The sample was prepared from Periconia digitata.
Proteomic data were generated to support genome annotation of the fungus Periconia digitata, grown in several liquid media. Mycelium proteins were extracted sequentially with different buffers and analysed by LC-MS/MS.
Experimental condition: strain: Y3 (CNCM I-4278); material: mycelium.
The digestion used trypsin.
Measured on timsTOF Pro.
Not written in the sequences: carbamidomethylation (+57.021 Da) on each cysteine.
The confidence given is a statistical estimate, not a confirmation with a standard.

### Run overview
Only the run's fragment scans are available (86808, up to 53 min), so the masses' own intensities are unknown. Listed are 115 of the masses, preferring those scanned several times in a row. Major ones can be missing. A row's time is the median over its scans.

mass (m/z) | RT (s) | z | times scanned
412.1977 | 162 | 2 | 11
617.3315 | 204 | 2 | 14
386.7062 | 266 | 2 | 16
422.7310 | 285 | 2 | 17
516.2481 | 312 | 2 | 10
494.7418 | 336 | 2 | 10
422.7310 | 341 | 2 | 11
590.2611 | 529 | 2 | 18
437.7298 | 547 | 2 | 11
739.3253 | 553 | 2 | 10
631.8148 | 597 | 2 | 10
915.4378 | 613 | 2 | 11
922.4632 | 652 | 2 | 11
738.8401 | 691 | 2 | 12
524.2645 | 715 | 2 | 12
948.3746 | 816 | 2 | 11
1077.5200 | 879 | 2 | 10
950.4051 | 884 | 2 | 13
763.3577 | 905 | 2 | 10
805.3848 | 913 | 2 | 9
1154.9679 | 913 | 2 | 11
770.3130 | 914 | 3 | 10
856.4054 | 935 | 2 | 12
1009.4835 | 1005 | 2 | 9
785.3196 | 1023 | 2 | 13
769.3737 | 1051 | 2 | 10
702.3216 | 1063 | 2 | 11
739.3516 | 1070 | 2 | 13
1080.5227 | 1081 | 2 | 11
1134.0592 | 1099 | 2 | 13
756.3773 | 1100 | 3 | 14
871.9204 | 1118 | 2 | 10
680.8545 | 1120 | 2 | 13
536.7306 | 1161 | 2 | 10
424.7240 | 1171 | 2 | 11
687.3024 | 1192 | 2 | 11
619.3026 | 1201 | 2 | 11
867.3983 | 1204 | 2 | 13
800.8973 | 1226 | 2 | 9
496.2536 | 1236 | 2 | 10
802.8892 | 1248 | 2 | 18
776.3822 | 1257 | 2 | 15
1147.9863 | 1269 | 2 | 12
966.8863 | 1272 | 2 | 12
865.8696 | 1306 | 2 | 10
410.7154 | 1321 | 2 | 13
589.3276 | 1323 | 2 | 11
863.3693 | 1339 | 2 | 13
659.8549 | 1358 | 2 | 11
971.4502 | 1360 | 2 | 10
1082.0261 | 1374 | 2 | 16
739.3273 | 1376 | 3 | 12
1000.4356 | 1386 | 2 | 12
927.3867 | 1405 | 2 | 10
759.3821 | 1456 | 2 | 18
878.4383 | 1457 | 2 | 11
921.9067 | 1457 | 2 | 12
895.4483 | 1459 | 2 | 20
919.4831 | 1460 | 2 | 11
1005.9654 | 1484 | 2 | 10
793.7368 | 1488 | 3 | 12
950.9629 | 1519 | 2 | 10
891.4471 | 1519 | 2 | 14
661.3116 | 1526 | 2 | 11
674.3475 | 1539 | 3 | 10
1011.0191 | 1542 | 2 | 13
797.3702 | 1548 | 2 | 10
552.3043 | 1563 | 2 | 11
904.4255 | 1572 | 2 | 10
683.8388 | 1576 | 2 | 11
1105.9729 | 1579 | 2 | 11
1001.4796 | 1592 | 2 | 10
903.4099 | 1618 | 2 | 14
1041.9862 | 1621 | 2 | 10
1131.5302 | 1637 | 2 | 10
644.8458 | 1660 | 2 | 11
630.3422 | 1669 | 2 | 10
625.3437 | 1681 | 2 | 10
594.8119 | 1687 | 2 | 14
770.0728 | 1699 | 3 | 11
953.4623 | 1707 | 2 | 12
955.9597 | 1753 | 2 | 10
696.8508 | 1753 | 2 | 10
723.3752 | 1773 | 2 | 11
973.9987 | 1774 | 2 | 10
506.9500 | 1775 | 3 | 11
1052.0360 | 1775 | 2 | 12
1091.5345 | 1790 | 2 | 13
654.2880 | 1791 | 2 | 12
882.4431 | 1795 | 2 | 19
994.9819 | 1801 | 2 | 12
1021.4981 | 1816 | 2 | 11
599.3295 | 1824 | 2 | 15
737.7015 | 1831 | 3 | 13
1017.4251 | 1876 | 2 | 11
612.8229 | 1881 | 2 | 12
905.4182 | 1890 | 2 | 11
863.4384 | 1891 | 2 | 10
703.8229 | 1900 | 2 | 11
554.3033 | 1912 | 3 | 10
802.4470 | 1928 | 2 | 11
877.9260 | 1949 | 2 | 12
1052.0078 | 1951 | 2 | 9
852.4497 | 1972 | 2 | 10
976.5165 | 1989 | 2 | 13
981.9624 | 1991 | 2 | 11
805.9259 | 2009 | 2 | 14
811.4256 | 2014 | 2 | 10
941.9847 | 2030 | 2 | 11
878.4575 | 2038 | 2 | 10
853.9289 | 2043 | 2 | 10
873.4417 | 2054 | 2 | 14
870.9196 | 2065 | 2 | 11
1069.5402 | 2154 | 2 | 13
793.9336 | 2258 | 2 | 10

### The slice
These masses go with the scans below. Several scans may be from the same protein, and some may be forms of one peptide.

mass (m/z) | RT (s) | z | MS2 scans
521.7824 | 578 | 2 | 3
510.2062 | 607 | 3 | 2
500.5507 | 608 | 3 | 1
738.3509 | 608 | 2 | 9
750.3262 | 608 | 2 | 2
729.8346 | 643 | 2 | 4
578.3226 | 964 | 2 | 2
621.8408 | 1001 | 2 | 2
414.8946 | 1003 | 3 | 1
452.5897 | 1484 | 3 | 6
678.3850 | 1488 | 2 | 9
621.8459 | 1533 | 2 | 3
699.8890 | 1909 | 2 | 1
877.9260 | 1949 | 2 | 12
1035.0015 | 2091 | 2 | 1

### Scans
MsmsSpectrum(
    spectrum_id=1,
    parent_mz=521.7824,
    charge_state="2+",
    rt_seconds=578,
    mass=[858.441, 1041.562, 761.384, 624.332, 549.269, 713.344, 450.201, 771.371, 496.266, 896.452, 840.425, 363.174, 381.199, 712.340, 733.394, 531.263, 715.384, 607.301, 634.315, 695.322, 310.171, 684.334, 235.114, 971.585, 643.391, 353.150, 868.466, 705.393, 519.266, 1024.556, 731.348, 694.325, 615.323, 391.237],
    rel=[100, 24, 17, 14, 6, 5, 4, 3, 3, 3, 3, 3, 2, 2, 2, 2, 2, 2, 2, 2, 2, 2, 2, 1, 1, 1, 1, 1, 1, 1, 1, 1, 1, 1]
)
Candidates, best first: {"ALPHQSVYK": "99%"}
Source protein: ATP synthase subunit delta, mitochondrial (PDIGIT_LOCUS7522, A0A9W4XVF5)
Interpreted peaks: y(2) +YK (310.171), y(4) +SV (496.266), y(5) +Q (624.332), y(6) +H (761.384), y(6) 2+ (381.199), y(7) +P (858.441), b(6) (634.315), b(7) +V (733.394), b(8) +Y (896.452), y(5)-NH3 (607.301), y(7)-H2O (840.425), b(7)-H2O (715.384), a(8) (868.466), int. PHQ (363.174), int. PHQSVY (712.340)

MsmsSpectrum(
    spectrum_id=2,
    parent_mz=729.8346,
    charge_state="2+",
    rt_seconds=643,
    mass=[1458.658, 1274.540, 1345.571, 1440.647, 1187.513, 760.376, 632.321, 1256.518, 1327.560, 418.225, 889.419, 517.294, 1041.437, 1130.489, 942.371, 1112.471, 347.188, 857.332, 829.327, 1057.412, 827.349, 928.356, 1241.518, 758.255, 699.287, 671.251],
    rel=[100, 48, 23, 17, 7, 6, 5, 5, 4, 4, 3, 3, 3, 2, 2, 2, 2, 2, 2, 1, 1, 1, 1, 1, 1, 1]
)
Candidates, best first: {"IASGN(-nh3)GSEQDVAEAK": "70%"}
Source protein: ATP synthase subunit delta, mitochondrial (PDIGIT_LOCUS7522, A0A9W4XVF5), if the peptide is right
Interpreted peaks: y(3) +EAK (347.188), y(4) +A (418.225), y(5) +V (517.294), y(6) +D (632.321), y(7) +Q (760.376), y(8) +E (889.419), y(11) +N(-nh3)GS (1130.489), y(12) +G (1187.513), y(13) +S (1274.540), y(14) +A (1345.571), b(8) (699.287), b(9) +Q (827.349), b(10) +D (942.371), b(11) +V (1041.437), b(12) +A (1112.471), b(13) +E (1241.518), y(13)-H2O (1256.518), y(14)-H2O (1327.560), precursor (1458.658)

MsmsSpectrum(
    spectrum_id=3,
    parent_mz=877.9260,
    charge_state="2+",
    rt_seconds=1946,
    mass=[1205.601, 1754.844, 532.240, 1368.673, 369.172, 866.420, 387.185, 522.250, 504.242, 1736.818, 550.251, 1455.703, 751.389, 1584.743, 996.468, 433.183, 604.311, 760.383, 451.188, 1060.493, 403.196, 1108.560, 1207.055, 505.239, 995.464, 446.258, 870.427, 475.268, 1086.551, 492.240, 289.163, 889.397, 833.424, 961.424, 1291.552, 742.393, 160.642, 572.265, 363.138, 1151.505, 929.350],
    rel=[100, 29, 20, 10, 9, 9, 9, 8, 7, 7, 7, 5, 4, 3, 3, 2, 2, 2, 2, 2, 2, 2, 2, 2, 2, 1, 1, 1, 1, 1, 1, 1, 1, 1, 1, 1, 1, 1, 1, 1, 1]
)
Candidates, best first: {"AVESYPLEDFSAEAVK": "99%"}
Source protein: ATP synthase subunit delta, mitochondrial (PDIGIT_LOCUS7522, A0A9W4XVF5)
Interpreted peaks: y(4) (446.258), y(7) +FSA (751.389), y(8) +D (866.420), y(9) +E (995.464), y(10) +L (1108.560), y(11) +P (1205.601), y(12) +Y (1368.673), y(13) +S (1455.703), y(14) +E (1584.743), b(4) (387.185), b(5) +Y (550.251), b(7) +PL (760.383), b(10) +EDF (1151.505), b(4)-H2O (369.172), b(5)-H2O (532.240), a(5) (522.250), precursor (1754.844)

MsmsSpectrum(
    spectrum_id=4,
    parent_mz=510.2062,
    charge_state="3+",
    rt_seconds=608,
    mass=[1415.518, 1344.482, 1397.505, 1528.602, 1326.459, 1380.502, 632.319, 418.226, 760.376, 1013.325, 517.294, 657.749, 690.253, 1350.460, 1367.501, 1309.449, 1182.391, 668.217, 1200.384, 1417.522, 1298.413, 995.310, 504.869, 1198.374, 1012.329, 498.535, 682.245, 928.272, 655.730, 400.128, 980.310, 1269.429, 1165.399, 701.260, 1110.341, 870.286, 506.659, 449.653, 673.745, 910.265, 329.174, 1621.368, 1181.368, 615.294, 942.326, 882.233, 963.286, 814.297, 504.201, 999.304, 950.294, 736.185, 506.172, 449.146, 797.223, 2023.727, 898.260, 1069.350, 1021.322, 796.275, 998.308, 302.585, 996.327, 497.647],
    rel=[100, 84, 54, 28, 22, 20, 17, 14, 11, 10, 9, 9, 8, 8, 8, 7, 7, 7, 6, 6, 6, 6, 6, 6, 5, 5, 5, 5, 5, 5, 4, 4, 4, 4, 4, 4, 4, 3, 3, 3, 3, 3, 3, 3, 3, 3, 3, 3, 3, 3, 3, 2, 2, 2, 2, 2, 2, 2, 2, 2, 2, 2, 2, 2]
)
Candidates, best first: {"IASGNGSEQDVAEAK with an iron(III) ion in place of three protons (+52.911 Da); the site is not settled": "90%"}
Source protein: ATP synthase subunit delta, mitochondrial (PDIGIT_LOCUS7522, A0A9W4XVF5)
Interpreted peaks: y(4) (418.226), y(5) +V (517.294), y(6) +D (632.319), y(7) +Q (760.376), y(8) +E(fe) (942.326), y(13) (1344.482), y(14) +A (1415.518), b(4) (329.174), y(6)-NH3 (615.294), y(9)-H2O 2+ (506.172), y(10)-NH3 (1069.350), y(13)-H2O (1326.459), y(14)-H2O (1397.505), b(12)-NH3 (1165.399), precursor-H2O 3+ (504.201), precursor (1528.602)

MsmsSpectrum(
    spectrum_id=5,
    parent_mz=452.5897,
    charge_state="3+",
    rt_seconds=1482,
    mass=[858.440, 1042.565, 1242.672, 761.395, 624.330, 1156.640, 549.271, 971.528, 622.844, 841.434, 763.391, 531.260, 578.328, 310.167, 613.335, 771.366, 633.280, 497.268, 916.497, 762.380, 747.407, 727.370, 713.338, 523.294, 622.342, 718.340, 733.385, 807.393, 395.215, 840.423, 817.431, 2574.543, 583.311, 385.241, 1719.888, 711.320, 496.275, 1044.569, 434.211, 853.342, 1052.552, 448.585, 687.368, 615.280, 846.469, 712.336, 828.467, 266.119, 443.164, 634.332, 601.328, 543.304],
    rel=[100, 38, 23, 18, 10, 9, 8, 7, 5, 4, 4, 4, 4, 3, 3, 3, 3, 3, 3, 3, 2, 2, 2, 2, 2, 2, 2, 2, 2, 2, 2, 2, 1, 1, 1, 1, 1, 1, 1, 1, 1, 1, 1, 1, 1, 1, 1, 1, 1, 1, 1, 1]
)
Relative to scan 1, this peptide measures about 313.20 Da heavier. The peaks in common include that scan's y(4), y(5), y(6) and y(7).
Candidates, best first: {"LSLALPHQSVYK": "99%"}
Source protein: ATP synthase subunit delta, mitochondrial (PDIGIT_LOCUS7522, A0A9W4XVF5)
Interpreted peaks: y(4) (496.275), y(5) +Q (624.330), y(6) +H (761.395), y(7) +P (858.440), y(8) +L (971.528), y(9) +A (1042.565), y(10) 2+ +L (578.328), y(11) +S (1242.672), b(4) (385.241), y(7)-H2O (840.423), y(7)-NH3 (841.434), y(11)-NH3 2+ (613.335), int. PHQSVY (712.336)

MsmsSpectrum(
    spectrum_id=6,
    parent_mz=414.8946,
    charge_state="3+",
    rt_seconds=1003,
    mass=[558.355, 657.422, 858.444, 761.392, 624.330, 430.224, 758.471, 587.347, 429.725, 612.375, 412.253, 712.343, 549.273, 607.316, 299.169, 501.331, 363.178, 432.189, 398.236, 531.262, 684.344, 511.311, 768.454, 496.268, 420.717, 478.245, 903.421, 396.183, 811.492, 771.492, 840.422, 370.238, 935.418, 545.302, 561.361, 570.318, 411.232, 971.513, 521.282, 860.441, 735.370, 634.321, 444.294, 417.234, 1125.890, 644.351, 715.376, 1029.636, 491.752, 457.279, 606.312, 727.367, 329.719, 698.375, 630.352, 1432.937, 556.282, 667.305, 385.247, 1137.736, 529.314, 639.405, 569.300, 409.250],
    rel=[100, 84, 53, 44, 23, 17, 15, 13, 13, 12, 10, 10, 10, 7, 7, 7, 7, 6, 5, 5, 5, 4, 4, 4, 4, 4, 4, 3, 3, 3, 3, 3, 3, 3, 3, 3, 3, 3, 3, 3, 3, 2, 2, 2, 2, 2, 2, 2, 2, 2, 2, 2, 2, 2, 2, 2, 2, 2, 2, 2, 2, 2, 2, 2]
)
Against scan 5, this peptide measures about 113.09 Da lighter. Recurring here: scan 5's y(4), y(5), y(6), y(7) and y(8).
Candidates, best first: {"SLALPHQSVYK": "99%"}
Source protein: ATP synthase subunit delta, mitochondrial (PDIGIT_LOCUS7522, A0A9W4XVF5)
Interpreted peaks: y(3) +VYK (409.250), y(4) +S (496.268), y(5) +Q (624.330), y(6) +H (761.392), y(7) +P (858.444), y(7) 2+ (429.725), y(8) +L (971.513), b(4) (385.247), y(5)-NH3 (607.316), y(7)-H2O (840.422), y(7)-H2O 2+ (420.717), int. PHQ (363.178), int. PHQSV (549.273), int. PHQSVY (712.343)

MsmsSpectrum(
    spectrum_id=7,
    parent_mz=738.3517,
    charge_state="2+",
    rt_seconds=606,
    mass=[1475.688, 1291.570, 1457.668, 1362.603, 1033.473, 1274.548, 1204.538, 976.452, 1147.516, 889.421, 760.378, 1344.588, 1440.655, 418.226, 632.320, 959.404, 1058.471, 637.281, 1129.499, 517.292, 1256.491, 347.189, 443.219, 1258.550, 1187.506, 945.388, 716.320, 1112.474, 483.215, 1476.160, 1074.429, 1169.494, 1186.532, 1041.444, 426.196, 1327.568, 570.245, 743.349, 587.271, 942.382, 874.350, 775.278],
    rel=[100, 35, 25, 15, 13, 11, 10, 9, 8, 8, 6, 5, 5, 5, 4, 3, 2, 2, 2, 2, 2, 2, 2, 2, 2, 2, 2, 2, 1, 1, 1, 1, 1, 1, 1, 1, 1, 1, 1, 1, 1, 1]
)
Compared with scan 4, this peptide measures about 52.91 Da lighter. Recurring here: scan 4's y(4), y(5), y(6) and y(7). Moved by the same mass: that scan's y(8) to 889.421, y(13) to 1291.570, y(14) to 1362.603.
Candidates, best first: {"IASGNGSEQDVAEAK": "99%"}
Source protein: ATP synthase subunit delta, mitochondrial (PDIGIT_LOCUS7522, A0A9W4XVF5)
Interpreted peaks: y(3) +EAK (347.189), y(4) +A (418.226), y(5) +V (517.292), y(6) +D (632.320), y(7) +Q (760.378), y(8) +E (889.421), y(9) +S (976.452), y(10) +G (1033.473), y(11) +N (1147.516), y(12) +G (1204.538), y(13) +S (1291.570), y(14) +A (1362.603), b(5) (443.219), b(7) +GS (587.271), b(8) +E (716.320), b(10) +QD (959.404), b(11) +V (1058.471), b(12) +A (1129.499), b(13) +E (1258.550), y(7)-NH3 (743.349), y(12)-H2O (1186.532), y(12)-NH3 (1187.506), y(13)-NH3 (1274.548), y(13)-H2O 2+ (637.281), y(14)-H2O (1344.588), b(5)-NH3 (426.196), b(6)-NH3 (483.215), b(7)-NH3 (570.245), b(10)-NH3 (942.382), b(11)-NH3 (1041.444), b(12)-NH3 (1112.474), precursor (1475.688)

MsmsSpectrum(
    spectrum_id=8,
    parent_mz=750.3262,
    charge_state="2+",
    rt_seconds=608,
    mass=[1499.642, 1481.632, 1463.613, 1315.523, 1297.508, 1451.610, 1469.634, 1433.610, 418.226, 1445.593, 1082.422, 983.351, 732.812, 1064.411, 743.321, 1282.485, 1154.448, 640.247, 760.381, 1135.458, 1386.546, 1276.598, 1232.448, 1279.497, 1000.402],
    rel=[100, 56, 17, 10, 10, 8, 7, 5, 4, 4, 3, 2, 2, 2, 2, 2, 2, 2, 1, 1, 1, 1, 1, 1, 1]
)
Candidates, best first: {"IASGNGSEQDVAEAK with an aluminium ion in place of three protons (+23.958 Da) (unlocalised)": "40%"}
Source protein: ATP synthase subunit delta, mitochondrial (PDIGIT_LOCUS7522, A0A9W4XVF5), if the peptide is right
Interpreted peaks: y(4) (418.226), y(7) +QDV (760.381), y(9) +SE(al) (1000.402), y(13) (1315.523), y(14) +A (1386.546), b(10) (983.351), b(11) +V (1082.422), b(13) +AE (1282.485), y(11)-NH3 (1154.448), y(13)-H2O (1297.508), b(11)-H2O (1064.411), b(12)-H2O (1135.458), precursor (1499.642)

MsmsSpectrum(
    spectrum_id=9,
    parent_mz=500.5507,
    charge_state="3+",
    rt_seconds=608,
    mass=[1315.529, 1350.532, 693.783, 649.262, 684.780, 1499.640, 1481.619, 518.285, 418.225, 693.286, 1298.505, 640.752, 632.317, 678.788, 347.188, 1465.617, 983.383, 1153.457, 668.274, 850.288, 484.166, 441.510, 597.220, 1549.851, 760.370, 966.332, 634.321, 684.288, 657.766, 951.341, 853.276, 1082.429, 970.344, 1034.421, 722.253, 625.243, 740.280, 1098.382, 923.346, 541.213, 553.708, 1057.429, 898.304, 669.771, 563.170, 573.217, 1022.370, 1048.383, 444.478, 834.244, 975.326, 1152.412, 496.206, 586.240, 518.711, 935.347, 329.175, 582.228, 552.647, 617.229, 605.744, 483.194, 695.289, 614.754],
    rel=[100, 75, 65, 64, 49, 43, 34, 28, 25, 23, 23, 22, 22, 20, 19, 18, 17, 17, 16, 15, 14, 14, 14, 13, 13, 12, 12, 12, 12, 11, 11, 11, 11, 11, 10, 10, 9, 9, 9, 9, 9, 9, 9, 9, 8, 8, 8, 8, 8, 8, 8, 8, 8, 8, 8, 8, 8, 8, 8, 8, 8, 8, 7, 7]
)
Against scan 7, this peptide measures about 23.94 Da heavier. Recurring here: that scan's y(3), y(4), y(6) and y(7). Shifted by that mass: scan 7's b(11) to 1082.429, b(12) to 1153.457, y(10) to 1057.429, y(13) to 1315.529.
Candidates, best first: {"IASGNGSEQDVAEAK, carrying an aluminium ion in place of three protons (+23.958 Da) at an undetermined site": "90%"}
Source protein: ATP synthase subunit delta, mitochondrial (PDIGIT_LOCUS7522, A0A9W4XVF5)
Interpreted peaks: y(3) +EAK (347.188), y(4) +A (418.225), y(6) +DV (632.317), y(7) +Q (760.370), y(10) +GSE(al) (1057.429), y(11) 2+ +N (586.240), y(12) 2+ +G (614.754), y(13) +S (1315.529), y(14) 2+ +A (693.783), b(4) (329.175), b(8) (740.280), b(10) +QD (983.383), b(11) +V (1082.429), b(12) +A (1153.457), y(12)-H2O 2+ (605.744), y(13)-NH3 (1298.505), y(13)-H2O 2+ (649.262), y(14)-H2O 2+ (684.780), b(8)-H2O (722.253), b(10)-NH3 (966.332), precursor (1499.640)

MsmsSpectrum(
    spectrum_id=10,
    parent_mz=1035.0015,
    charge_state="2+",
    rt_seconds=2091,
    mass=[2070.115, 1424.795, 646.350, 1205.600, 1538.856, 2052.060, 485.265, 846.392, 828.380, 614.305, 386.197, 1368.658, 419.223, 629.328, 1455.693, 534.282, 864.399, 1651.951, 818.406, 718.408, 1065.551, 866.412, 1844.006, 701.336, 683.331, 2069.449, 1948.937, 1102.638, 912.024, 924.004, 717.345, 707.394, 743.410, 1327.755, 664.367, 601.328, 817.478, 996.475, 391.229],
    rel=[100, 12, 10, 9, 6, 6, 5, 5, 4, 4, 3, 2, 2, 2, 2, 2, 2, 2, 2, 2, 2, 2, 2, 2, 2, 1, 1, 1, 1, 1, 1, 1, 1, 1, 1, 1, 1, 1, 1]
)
Compared with scan 3, this peptide measures about 314.15 Da heavier. The peaks in common include scan 3's y(8), y(11), y(12) and y(13). Shifted by that mass: scan 3's b(4) to 701.336 (b(7) here), b(5) to 864.399 (b(8) here).
Candidates, best first: {"SINAVESYPLEDFSAEAVK": "90%"}
Source protein: ATP synthase subunit delta, mitochondrial (PDIGIT_LOCUS7522, A0A9W4XVF5)
Interpreted peaks: y(8) (866.412), y(11) +PLE (1205.600), y(12) +Y (1368.658), y(13) +S (1455.693), b(4) (386.197), b(5) +V (485.265), b(6) +E (614.305), b(7) +S (701.336), b(8) +Y (864.399), b(7)-H2O (683.331), b(8)-H2O (846.392)

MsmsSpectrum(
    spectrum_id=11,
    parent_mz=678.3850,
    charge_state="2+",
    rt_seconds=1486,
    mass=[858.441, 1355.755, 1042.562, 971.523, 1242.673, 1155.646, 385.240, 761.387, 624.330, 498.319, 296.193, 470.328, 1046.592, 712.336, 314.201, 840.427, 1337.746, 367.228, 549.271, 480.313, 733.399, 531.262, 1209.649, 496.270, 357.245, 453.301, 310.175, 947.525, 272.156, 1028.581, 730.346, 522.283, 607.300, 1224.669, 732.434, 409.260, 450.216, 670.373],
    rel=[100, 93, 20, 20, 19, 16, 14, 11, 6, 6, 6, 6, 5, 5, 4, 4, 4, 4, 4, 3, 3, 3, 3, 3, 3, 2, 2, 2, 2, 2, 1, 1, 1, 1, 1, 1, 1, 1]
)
Same neutral mass as scan 5, in a different charge state and at about the same time. Recurring here: that scan's b(4), y(4), y(5), y(6), y(7), y(8), y(9) and y(11).
Candidates, best first: {"LSLALPHQSVYK": "99%"}
Source protein: ATP synthase subunit delta, mitochondrial (PDIGIT_LOCUS7522, A0A9W4XVF5)
Interpreted peaks: y(2) +YK (310.175), y(4) +SV (496.270), y(5) +Q (624.330), y(6) +H (761.387), y(7) +P (858.441), y(8) +L (971.523), y(9) +A (1042.562), y(10) +L (1155.646), y(11) +S (1242.673), b(3) +LSL (314.201), b(4) +A (385.240), b(5) +L (498.319), b(7) +PH (732.434), b(9) +QS (947.525), b(10) +V (1046.592), b(11) +Y (1209.649), y(5)-NH3 (607.300), y(7)-H2O (840.427), y(11)-H2O (1224.669), b(3)-H2O (296.193), b(4)-H2O (367.228), b(5)-H2O (480.313), b(10)-H2O (1028.581), a(4) (357.245), a(5) (470.328), precursor (1355.755), int. SLA (272.156), int. PHQSV (549.271), int. PHQSVY (712.336)

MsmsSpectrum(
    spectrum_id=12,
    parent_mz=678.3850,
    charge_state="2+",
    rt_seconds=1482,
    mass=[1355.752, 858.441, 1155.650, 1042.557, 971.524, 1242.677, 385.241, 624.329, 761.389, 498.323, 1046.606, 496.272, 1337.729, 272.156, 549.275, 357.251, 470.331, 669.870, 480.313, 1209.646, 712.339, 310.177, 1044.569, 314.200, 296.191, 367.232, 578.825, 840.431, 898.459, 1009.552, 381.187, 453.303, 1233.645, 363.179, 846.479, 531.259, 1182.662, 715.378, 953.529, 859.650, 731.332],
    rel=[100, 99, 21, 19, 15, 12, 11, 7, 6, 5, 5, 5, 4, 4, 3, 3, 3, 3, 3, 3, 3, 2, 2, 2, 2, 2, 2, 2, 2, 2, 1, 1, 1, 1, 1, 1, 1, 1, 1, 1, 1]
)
Same precursor as scan 11 and at about the same time. Shared peaks include scan 11's y(4), y(5), y(6), y(7), y(8), y(9), y(10) and y(11).
Candidates, best first: {"LSLALPHQSVYK": "99%"}
Source protein: ATP synthase subunit delta, mitochondrial (PDIGIT_LOCUS7522, A0A9W4XVF5)
Interpreted peaks: y(2) +YK (310.177), y(4) +SV (496.272), y(5) +Q (624.329), y(6) +H (761.389), y(7) +P (858.441), y(8) +L (971.524), y(9) +A (1042.557), y(10) +L (1155.650), y(11) +S (1242.677), b(3) +LSL (314.200), b(4) +A (385.241), b(5) +L (498.323), b(10) (1046.606), b(11) +Y (1209.646), y(7)-H2O (840.431), y(8)-H2O (953.529), b(3)-H2O (296.191), b(4)-H2O (367.232), b(5)-H2O (480.313), a(5) (470.331), precursor-NH3 2+ (669.870), precursor (1355.752), int. SLA (272.156), int. PHQSV (549.275), int. PHQSVY (712.339)

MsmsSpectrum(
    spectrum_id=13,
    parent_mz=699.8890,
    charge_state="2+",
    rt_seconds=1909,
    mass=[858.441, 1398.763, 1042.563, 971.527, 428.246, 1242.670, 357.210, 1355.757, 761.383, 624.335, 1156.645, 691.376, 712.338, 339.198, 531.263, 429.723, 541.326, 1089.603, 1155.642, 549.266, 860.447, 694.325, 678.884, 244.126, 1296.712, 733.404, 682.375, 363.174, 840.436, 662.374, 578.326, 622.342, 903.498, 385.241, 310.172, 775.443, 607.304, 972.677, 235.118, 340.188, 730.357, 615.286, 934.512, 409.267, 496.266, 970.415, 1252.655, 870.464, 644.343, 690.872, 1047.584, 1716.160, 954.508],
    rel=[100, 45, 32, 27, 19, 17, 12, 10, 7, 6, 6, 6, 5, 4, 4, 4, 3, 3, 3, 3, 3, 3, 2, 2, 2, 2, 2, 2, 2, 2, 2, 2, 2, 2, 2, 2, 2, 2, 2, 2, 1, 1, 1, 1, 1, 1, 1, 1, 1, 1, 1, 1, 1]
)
Compared with scan 11, the neutral mass is about 43.01 Da heavier. Shared peaks include that scan's y(4), y(5), y(6), y(7), y(8), y(9), y(10) and y(11). Moved by the same mass: that scan's b(3) to 357.210, b(4) to 428.246, b(5) to 541.326, b(7) to 775.443, b(10) to 1089.603.
Candidates, best first: {"(carb)-LSLALPHQSVYK": "85%"}
Source protein: ATP synthase subunit delta, mitochondrial (PDIGIT_LOCUS7522, A0A9W4XVF5)
Interpreted peaks: y(2) +YK (310.172), y(4) +SV (496.266), y(5) +Q (624.335), y(6) +H (761.383), y(7) +P (858.441), y(7) 2+ (429.723), y(8) +L (971.527), y(9) +A (1042.563), y(10) +L (1155.642), y(10) 2+ (578.326), y(11) +S (1242.670), b(2) +(carb)-LS (244.126), b(3) +L (357.210), b(4) +A (428.246), b(5) +L (541.326), b(7) +PH (775.443), b(8) +Q (903.498), b(10) +SV (1089.603), b(11) +Y (1252.655), y(5)-NH3 (607.304), y(7)-H2O (840.436), y(8)-NH3 (954.508), b(3)-H2O (339.198), precursor-H2O 2+ (690.872), precursor-NH3 2+ (691.376), precursor (1398.763), int. PH (235.118), int. PHQ (363.174), int. SLAL (385.241), int. PHQSVY (712.338)

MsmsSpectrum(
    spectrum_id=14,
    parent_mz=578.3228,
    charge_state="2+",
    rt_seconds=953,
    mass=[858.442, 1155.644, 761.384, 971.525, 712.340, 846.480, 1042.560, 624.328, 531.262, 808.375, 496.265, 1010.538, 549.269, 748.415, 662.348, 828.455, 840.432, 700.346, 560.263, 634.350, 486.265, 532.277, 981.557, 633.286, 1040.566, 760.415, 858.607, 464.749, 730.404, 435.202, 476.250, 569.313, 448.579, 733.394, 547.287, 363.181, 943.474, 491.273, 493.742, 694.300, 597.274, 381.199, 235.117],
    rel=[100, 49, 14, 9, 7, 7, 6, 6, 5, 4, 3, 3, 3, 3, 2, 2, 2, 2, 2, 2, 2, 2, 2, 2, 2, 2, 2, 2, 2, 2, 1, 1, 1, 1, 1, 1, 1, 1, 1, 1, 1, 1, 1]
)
Compared with scan 6, this peptide measures about 87.03 Da lighter. The peaks in common include scan 6's y(5), y(6), y(7) and y(8).
Candidates, best first: {"LALPHQSVYK": "99%"}
Source protein: ATP synthase subunit delta, mitochondrial (PDIGIT_LOCUS7522, A0A9W4XVF5)
Interpreted peaks: y(5) (624.328), y(6) +H (761.384), y(6) 2+ (381.199), y(7) +P (858.442), y(8) +L (971.525), y(8) 2+ (486.265), y(9) +A (1042.560), b(8) (846.480), y(7)-H2O (840.432), b(9)-H2O 2+ (496.265), precursor-H2O 2+ (569.313), precursor (1155.644), int. PH (235.117), int. PHQSVY (712.340)

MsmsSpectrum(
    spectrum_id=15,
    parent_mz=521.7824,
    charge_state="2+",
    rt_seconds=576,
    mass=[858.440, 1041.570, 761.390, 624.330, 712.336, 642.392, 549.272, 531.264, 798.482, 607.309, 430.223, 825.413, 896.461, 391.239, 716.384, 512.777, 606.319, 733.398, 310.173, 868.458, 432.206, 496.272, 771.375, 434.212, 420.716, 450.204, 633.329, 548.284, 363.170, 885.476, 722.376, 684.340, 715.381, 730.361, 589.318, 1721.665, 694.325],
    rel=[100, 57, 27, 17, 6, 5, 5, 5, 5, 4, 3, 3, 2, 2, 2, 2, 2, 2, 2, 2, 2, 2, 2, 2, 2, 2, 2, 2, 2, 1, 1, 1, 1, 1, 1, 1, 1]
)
Same precursor as scan 1 and at about the same time. The peaks in common include scan 1's b(7), b(8), y(2), y(4), y(5), y(6) and y(7).
Candidates, best first: {"ALPHQSVYK": "99%"}
Source protein: ATP synthase subunit delta, mitochondrial (PDIGIT_LOCUS7522, A0A9W4XVF5)
Interpreted peaks: y(2) +YK (310.173), y(4) +SV (496.272), y(5) +Q (624.330), y(6) +H (761.390), y(7) +P (858.440), b(7) (733.398), b(8) +Y (896.461), y(5)-H2O (606.319), y(5)-NH3 (607.309), y(7)-H2O 2+ (420.716), b(7)-H2O (715.381), a(8) (868.458), precursor-H2O 2+ (512.777), int. PHQS (450.204), int. PHQSV (549.272), int. PHQSVY (712.336)

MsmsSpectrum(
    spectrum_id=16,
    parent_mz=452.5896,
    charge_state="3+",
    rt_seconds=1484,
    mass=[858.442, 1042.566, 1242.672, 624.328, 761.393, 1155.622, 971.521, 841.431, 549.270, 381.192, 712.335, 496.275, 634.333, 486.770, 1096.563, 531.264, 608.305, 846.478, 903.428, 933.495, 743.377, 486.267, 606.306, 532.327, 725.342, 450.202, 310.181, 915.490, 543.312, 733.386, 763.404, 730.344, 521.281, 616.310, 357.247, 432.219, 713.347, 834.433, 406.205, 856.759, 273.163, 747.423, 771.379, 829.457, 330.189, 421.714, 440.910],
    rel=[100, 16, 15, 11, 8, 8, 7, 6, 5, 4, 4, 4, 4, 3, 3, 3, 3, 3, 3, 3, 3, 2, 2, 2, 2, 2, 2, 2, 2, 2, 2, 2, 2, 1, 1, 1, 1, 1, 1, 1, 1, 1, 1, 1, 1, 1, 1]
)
Same precursor as scan 5 and at about the same time. Recurring here: that scan's y(4), y(5), y(6), y(7), y(8), y(9) and y(11).
Candidates, best first: {"LSLALPHQSVYK": "99%"}
Source protein: ATP synthase subunit delta, mitochondrial (PDIGIT_LOCUS7522, A0A9W4XVF5)
Interpreted peaks: y(2) +YK (310.181), y(4) +SV (496.275), y(5) +Q (624.328), y(6) +H (761.393), y(7) +P (858.442), y(8) +L (971.521), y(8) 2+ (486.267), y(9) +A (1042.566), y(11) +SL (1242.672), y(6)-H2O (743.377), y(7)-NH3 (841.431), int. PHQSVY (712.335)

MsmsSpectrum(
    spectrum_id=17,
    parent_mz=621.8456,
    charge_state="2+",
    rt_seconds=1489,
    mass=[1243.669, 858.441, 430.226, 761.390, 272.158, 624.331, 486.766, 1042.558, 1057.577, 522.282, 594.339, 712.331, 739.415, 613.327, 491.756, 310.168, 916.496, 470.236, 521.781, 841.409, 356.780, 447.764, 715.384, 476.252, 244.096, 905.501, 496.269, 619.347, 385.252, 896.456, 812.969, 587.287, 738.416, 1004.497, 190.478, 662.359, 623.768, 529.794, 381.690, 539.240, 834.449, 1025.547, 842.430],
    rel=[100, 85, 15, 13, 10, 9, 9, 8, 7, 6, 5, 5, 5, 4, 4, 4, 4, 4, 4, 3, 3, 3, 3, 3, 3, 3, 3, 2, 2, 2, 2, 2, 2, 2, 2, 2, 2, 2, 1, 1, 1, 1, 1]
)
Same neutral mass as scan 6, in a different charge state, but 8 min later. Shared peaks include scan 6's y(4), y(5), y(6) and y(7).
Candidates, best first: {"SLALPHQSVYK": "99%"}
Source protein: ATP synthase subunit delta, mitochondrial (PDIGIT_LOCUS7522, A0A9W4XVF5)
Interpreted peaks: y(2) +YK (310.168), y(4) +SV (496.269), y(5) +Q (624.331), y(6) +H (761.390), y(7) +P (858.441), y(9) +AL (1042.558), y(9) 2+ (521.781), b(3) +SLA (272.158), b(6) +LPH (619.347), b(8) +QS (834.449), y(7)-NH3 (841.409), y(9)-NH3 (1025.547), b(9)-NH3 (916.496), precursor-NH3 2+ (613.327), int. PHQSVY (712.331)

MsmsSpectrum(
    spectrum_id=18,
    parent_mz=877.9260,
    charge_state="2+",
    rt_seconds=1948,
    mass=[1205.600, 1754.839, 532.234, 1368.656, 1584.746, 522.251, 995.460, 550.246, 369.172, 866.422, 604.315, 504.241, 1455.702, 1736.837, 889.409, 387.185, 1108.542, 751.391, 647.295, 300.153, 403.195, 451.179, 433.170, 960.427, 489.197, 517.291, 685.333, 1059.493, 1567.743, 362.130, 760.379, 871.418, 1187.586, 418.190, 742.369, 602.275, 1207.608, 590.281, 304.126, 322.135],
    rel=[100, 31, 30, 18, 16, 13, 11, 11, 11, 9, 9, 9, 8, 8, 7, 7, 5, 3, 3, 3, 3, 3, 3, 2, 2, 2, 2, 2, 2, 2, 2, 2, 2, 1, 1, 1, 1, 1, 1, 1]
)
The same precursor as scan 3 and at about the same time. Recurring here: that scan's y(7), y(8), y(9), y(10), y(11), y(12), y(13) and y(14).
Candidates, best first: {"AVESYPLEDFSAEAVK": "99%"}
Source protein: ATP synthase subunit delta, mitochondrial (PDIGIT_LOCUS7522, A0A9W4XVF5)
Interpreted peaks: y(5) (517.291), y(6) +S (604.315), y(7) +F (751.391), y(8) +D (866.422), y(9) +E (995.460), y(10) +L (1108.542), y(11) +P (1205.600), y(12) +Y (1368.656), y(13) +S (1455.702), y(14) +E (1584.746), b(3) +AVE (300.153), b(4) +S (387.185), b(5) +Y (550.246), b(6) +P (647.295), b(7) +L (760.379), b(8) +E (889.409), y(11)-H2O (1187.586), b(4)-H2O (369.172), b(5)-H2O (532.234), b(7)-H2O (742.369), b(8)-H2O (871.418), a(5) (522.251), precursor (1754.839), int. PLEDF (602.275)

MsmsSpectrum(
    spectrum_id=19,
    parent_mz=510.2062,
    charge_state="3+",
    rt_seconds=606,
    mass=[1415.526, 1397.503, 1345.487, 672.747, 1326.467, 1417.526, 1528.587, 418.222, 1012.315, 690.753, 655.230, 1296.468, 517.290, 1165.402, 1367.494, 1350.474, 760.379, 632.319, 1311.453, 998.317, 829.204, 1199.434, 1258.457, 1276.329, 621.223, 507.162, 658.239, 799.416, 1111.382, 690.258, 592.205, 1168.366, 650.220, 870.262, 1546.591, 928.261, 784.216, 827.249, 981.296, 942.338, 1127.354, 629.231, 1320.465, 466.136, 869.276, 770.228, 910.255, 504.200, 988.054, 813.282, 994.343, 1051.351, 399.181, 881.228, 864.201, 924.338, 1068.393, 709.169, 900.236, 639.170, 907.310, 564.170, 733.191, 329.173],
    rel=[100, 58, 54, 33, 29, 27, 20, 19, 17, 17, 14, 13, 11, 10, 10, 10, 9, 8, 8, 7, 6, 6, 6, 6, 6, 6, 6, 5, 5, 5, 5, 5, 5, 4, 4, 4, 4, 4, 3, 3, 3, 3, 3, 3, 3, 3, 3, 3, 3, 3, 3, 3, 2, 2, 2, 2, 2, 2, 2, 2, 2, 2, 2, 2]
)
Same precursor as scan 4 and at about the same time. The peaks in common include that scan's y(4), y(5), y(6), y(7), y(8) and y(14).
Candidates, best first: {"IASGNGSEQDVAEAK, carrying an iron(III) ion in place of three protons (+52.911 Da) at an undetermined site": "90%"}
Source protein: ATP synthase subunit delta, mitochondrial (PDIGIT_LOCUS7522, A0A9W4XVF5)
Interpreted peaks: y(4) (418.222), y(5) +V (517.290), y(6) +D (632.319), y(7) +Q (760.379), y(8) +E(fe) (942.338), y(12) 2+ (629.231), y(13) 2+ +S (672.747), y(14) +A (1415.526), b(10) (1012.315), b(11) +V (1111.382), b(13) +AE (1311.453), y(8)-H2O (924.338), y(10)-H2O (1068.393), y(11)-NH3 2+ (592.205), y(13)-H2O (1326.467), y(14)-H2O (1397.503), b(12)-NH3 (1165.402), precursor-H2O 3+ (504.200)

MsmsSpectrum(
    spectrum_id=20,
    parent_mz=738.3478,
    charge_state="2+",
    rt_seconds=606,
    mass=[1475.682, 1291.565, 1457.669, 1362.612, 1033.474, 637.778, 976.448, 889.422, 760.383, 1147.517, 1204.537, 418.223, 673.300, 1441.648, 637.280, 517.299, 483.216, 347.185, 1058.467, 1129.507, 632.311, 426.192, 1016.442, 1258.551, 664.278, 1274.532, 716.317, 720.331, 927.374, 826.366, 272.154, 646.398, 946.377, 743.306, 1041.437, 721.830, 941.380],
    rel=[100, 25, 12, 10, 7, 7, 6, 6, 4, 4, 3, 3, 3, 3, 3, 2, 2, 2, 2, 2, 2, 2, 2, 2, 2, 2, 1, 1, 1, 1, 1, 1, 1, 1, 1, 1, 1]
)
Same precursor as scan 7 and at about the same time. Recurring here: scan 7's y(7), y(8), y(9), y(10), y(11), y(12), y(13) and y(14).
Candidates, best first: {"IASGNGSEQDVAEAK": "99%"}
Source protein: ATP synthase subunit delta, mitochondrial (PDIGIT_LOCUS7522, A0A9W4XVF5)
Interpreted peaks: y(3) +EAK (347.185), y(4) +A (418.223), y(5) +V (517.299), y(7) +QD (760.383), y(8) +E (889.422), y(9) +S (976.448), y(10) +G (1033.474), y(11) +N (1147.517), y(12) +G (1204.537), y(13) +S (1291.565), y(14) +A (1362.612), b(3) +IAS (272.154), b(8) (716.317), b(11) +QDV (1058.467), b(12) +A (1129.507), b(13) +E (1258.551), y(10)-NH3 (1016.442), y(13)-NH3 (1274.532), y(13)-H2O 2+ (637.280), y(13)-NH3 2+ (637.778), y(14)-NH3 2+ (673.300), b(5)-NH3 (426.192), b(6)-NH3 (483.216), b(9)-H2O (826.366), b(10)-H2O (941.380), b(11)-NH3 (1041.437), precursor (1475.682)

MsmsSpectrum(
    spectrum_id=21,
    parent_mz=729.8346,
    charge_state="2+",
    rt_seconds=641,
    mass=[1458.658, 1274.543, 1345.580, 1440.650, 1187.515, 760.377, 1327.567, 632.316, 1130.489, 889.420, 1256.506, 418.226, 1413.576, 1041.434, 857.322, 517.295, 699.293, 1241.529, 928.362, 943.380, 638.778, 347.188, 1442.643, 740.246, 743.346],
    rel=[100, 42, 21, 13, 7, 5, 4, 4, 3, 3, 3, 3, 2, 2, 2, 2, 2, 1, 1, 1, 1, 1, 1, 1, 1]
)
Compared with scan 20, this peptide measures about 17.03 Da lighter. The peaks in common include that scan's y(3), y(4), y(5), y(7) and y(8). Moved by the same mass: that scan's b(8) to 699.293, b(11) to 1041.434, b(13) to 1241.529, y(11) to 1130.489, y(12) to 1187.515.
Candidates, best first: {"IASGN(-nh3)GSEQDVAEAK": "70%"}
Source protein: ATP synthase subunit delta, mitochondrial (PDIGIT_LOCUS7522, A0A9W4XVF5), if the peptide is right
Interpreted peaks: y(3) +EAK (347.188), y(4) +A (418.226), y(5) +V (517.295), y(6) +D (632.316), y(7) +Q (760.377), y(8) +E (889.420), y(11) +N(-nh3)GS (1130.489), y(12) +G (1187.515), y(13) +S (1274.543), y(14) +A (1345.580), b(8) (699.293), b(11) +QDV (1041.434), b(13) +AE (1241.529), y(7)-NH3 (743.346), y(14)-H2O (1327.567), precursor (1458.658)

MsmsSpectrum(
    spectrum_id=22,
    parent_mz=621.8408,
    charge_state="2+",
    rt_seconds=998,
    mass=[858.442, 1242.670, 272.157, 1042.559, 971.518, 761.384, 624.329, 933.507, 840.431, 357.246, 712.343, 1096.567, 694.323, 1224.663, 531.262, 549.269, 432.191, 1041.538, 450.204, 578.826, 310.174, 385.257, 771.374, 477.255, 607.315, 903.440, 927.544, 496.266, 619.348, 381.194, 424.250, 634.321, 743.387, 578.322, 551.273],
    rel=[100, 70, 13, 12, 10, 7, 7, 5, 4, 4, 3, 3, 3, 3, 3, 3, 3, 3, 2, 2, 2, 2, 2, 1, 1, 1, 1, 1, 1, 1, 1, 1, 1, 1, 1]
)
Same neutral mass as scan 6, in a different charge state and at about the same time. The peaks in common include that scan's y(4), y(5), y(6), y(7) and y(8).
Candidates, best first: {"SLALPHQSVYK": "99%"}
Source protein: ATP synthase subunit delta, mitochondrial (PDIGIT_LOCUS7522, A0A9W4XVF5)
Interpreted peaks: y(2) +YK (310.174), y(4) +SV (496.266), y(5) +Q (624.329), y(6) +H (761.384), y(6) 2+ (381.194), y(7) +P (858.442), y(8) +L (971.518), y(9) +A (1042.559), y(10) 2+ +L (578.322), b(3) +SLA (272.157), b(6) +LPH (619.348), b(9) +QSV (933.507), b(10) +Y (1096.567), y(7)-H2O (840.431), y(8)-H2O 2+ (477.255), precursor (1242.670), int. PHQS (450.204), int. PHQSV (549.269)

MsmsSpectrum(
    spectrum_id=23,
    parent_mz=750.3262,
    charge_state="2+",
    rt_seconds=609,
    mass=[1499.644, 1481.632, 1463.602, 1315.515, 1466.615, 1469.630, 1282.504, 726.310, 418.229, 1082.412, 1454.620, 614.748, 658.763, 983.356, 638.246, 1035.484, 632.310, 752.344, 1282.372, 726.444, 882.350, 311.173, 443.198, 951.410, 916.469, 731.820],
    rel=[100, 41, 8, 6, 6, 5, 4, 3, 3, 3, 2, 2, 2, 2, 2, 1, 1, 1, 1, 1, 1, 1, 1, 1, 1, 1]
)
Candidates, best first: {"IASGNGSEQDVAEAK and an aluminium ion in place of three protons (+23.958 Da), position not fixed by the fragments": "40%"}
Source protein: ATP synthase subunit delta, mitochondrial (PDIGIT_LOCUS7522, A0A9W4XVF5), if the peptide is right
Interpreted peaks: y(4) (418.229), y(6) +DV (632.310), y(12) 2+ (614.748), y(13) +S (1315.515), b(10) (983.356), b(11) +V (1082.412), b(13) +AE (1282.504), b(4)-H2O (311.173), precursor (1499.644)

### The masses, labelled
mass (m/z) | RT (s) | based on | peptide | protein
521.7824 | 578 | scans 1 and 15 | ALPHQSVYK | ATP synthase subunit delta, mitochondrial (A0A9W4XVF5)
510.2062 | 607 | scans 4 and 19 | IASGNGSEQDVAEAK, carrying an iron(III) ion in place of three protons (+52.911 Da) at an undetermined site | ATP synthase subunit delta, mitochondrial (A0A9W4XVF5)
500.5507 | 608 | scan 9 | IASGNGSEQDVAEAK with an aluminium ion in place of three protons (+23.958 Da) (unlocalised) | ATP synthase subunit delta, mitochondrial (A0A9W4XVF5)
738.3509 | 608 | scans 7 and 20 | IASGNGSEQDVAEAK | ATP synthase subunit delta, mitochondrial (A0A9W4XVF5)
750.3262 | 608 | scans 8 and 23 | IASGNGSEQDVAEAK + an aluminium ion in place of three protons (+23.958 Da) (site open) (only a guess) | ATP synthase subunit delta, mitochondrial (A0A9W4XVF5), if the peptide is right
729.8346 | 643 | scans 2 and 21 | IASGN(-nh3)GSEQDVAEAK (uncertain) | ATP synthase subunit delta, mitochondrial (A0A9W4XVF5), if the peptide is right
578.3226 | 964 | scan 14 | LALPHQSVYK | ATP synthase subunit delta, mitochondrial (A0A9W4XVF5)
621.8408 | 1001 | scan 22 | SLALPHQSVYK | ATP synthase subunit delta, mitochondrial (A0A9W4XVF5)
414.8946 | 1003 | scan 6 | SLALPHQSVYK | ATP synthase subunit delta, mitochondrial (A0A9W4XVF5)
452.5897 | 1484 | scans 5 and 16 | LSLALPHQSVYK | ATP synthase subunit delta, mitochondrial (A0A9W4XVF5)
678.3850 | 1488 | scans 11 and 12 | LSLALPHQSVYK | ATP synthase subunit delta, mitochondrial (A0A9W4XVF5)
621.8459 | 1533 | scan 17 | SLALPHQSVYK | ATP synthase subunit delta, mitochondrial (A0A9W4XVF5)
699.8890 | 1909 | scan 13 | (carb)-LSLALPHQSVYK | ATP synthase subunit delta, mitochondrial (A0A9W4XVF5)
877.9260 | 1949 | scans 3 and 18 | AVESYPLEDFSAEAVK | ATP synthase subunit delta, mitochondrial (A0A9W4XVF5)
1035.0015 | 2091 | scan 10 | SINAVESYPLEDFSAEAVK | ATP synthase subunit delta, mitochondrial (A0A9W4XVF5)

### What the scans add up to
- Scans 1, 3, 4, 5, 6, 7, 9, 10, 11, 12, 13, 14, 15, 16, 17, 18, 19, 20 and 22: 7 peptides of ATP synthase subunit delta, mitochondrial (PDIGIT_LOCUS7522, A0A9W4XVF5). These scans cover residues 81-92, 154-172 and 181-195 of its 209 residues. Scans 2, 8, 21 and 23 may belong here too.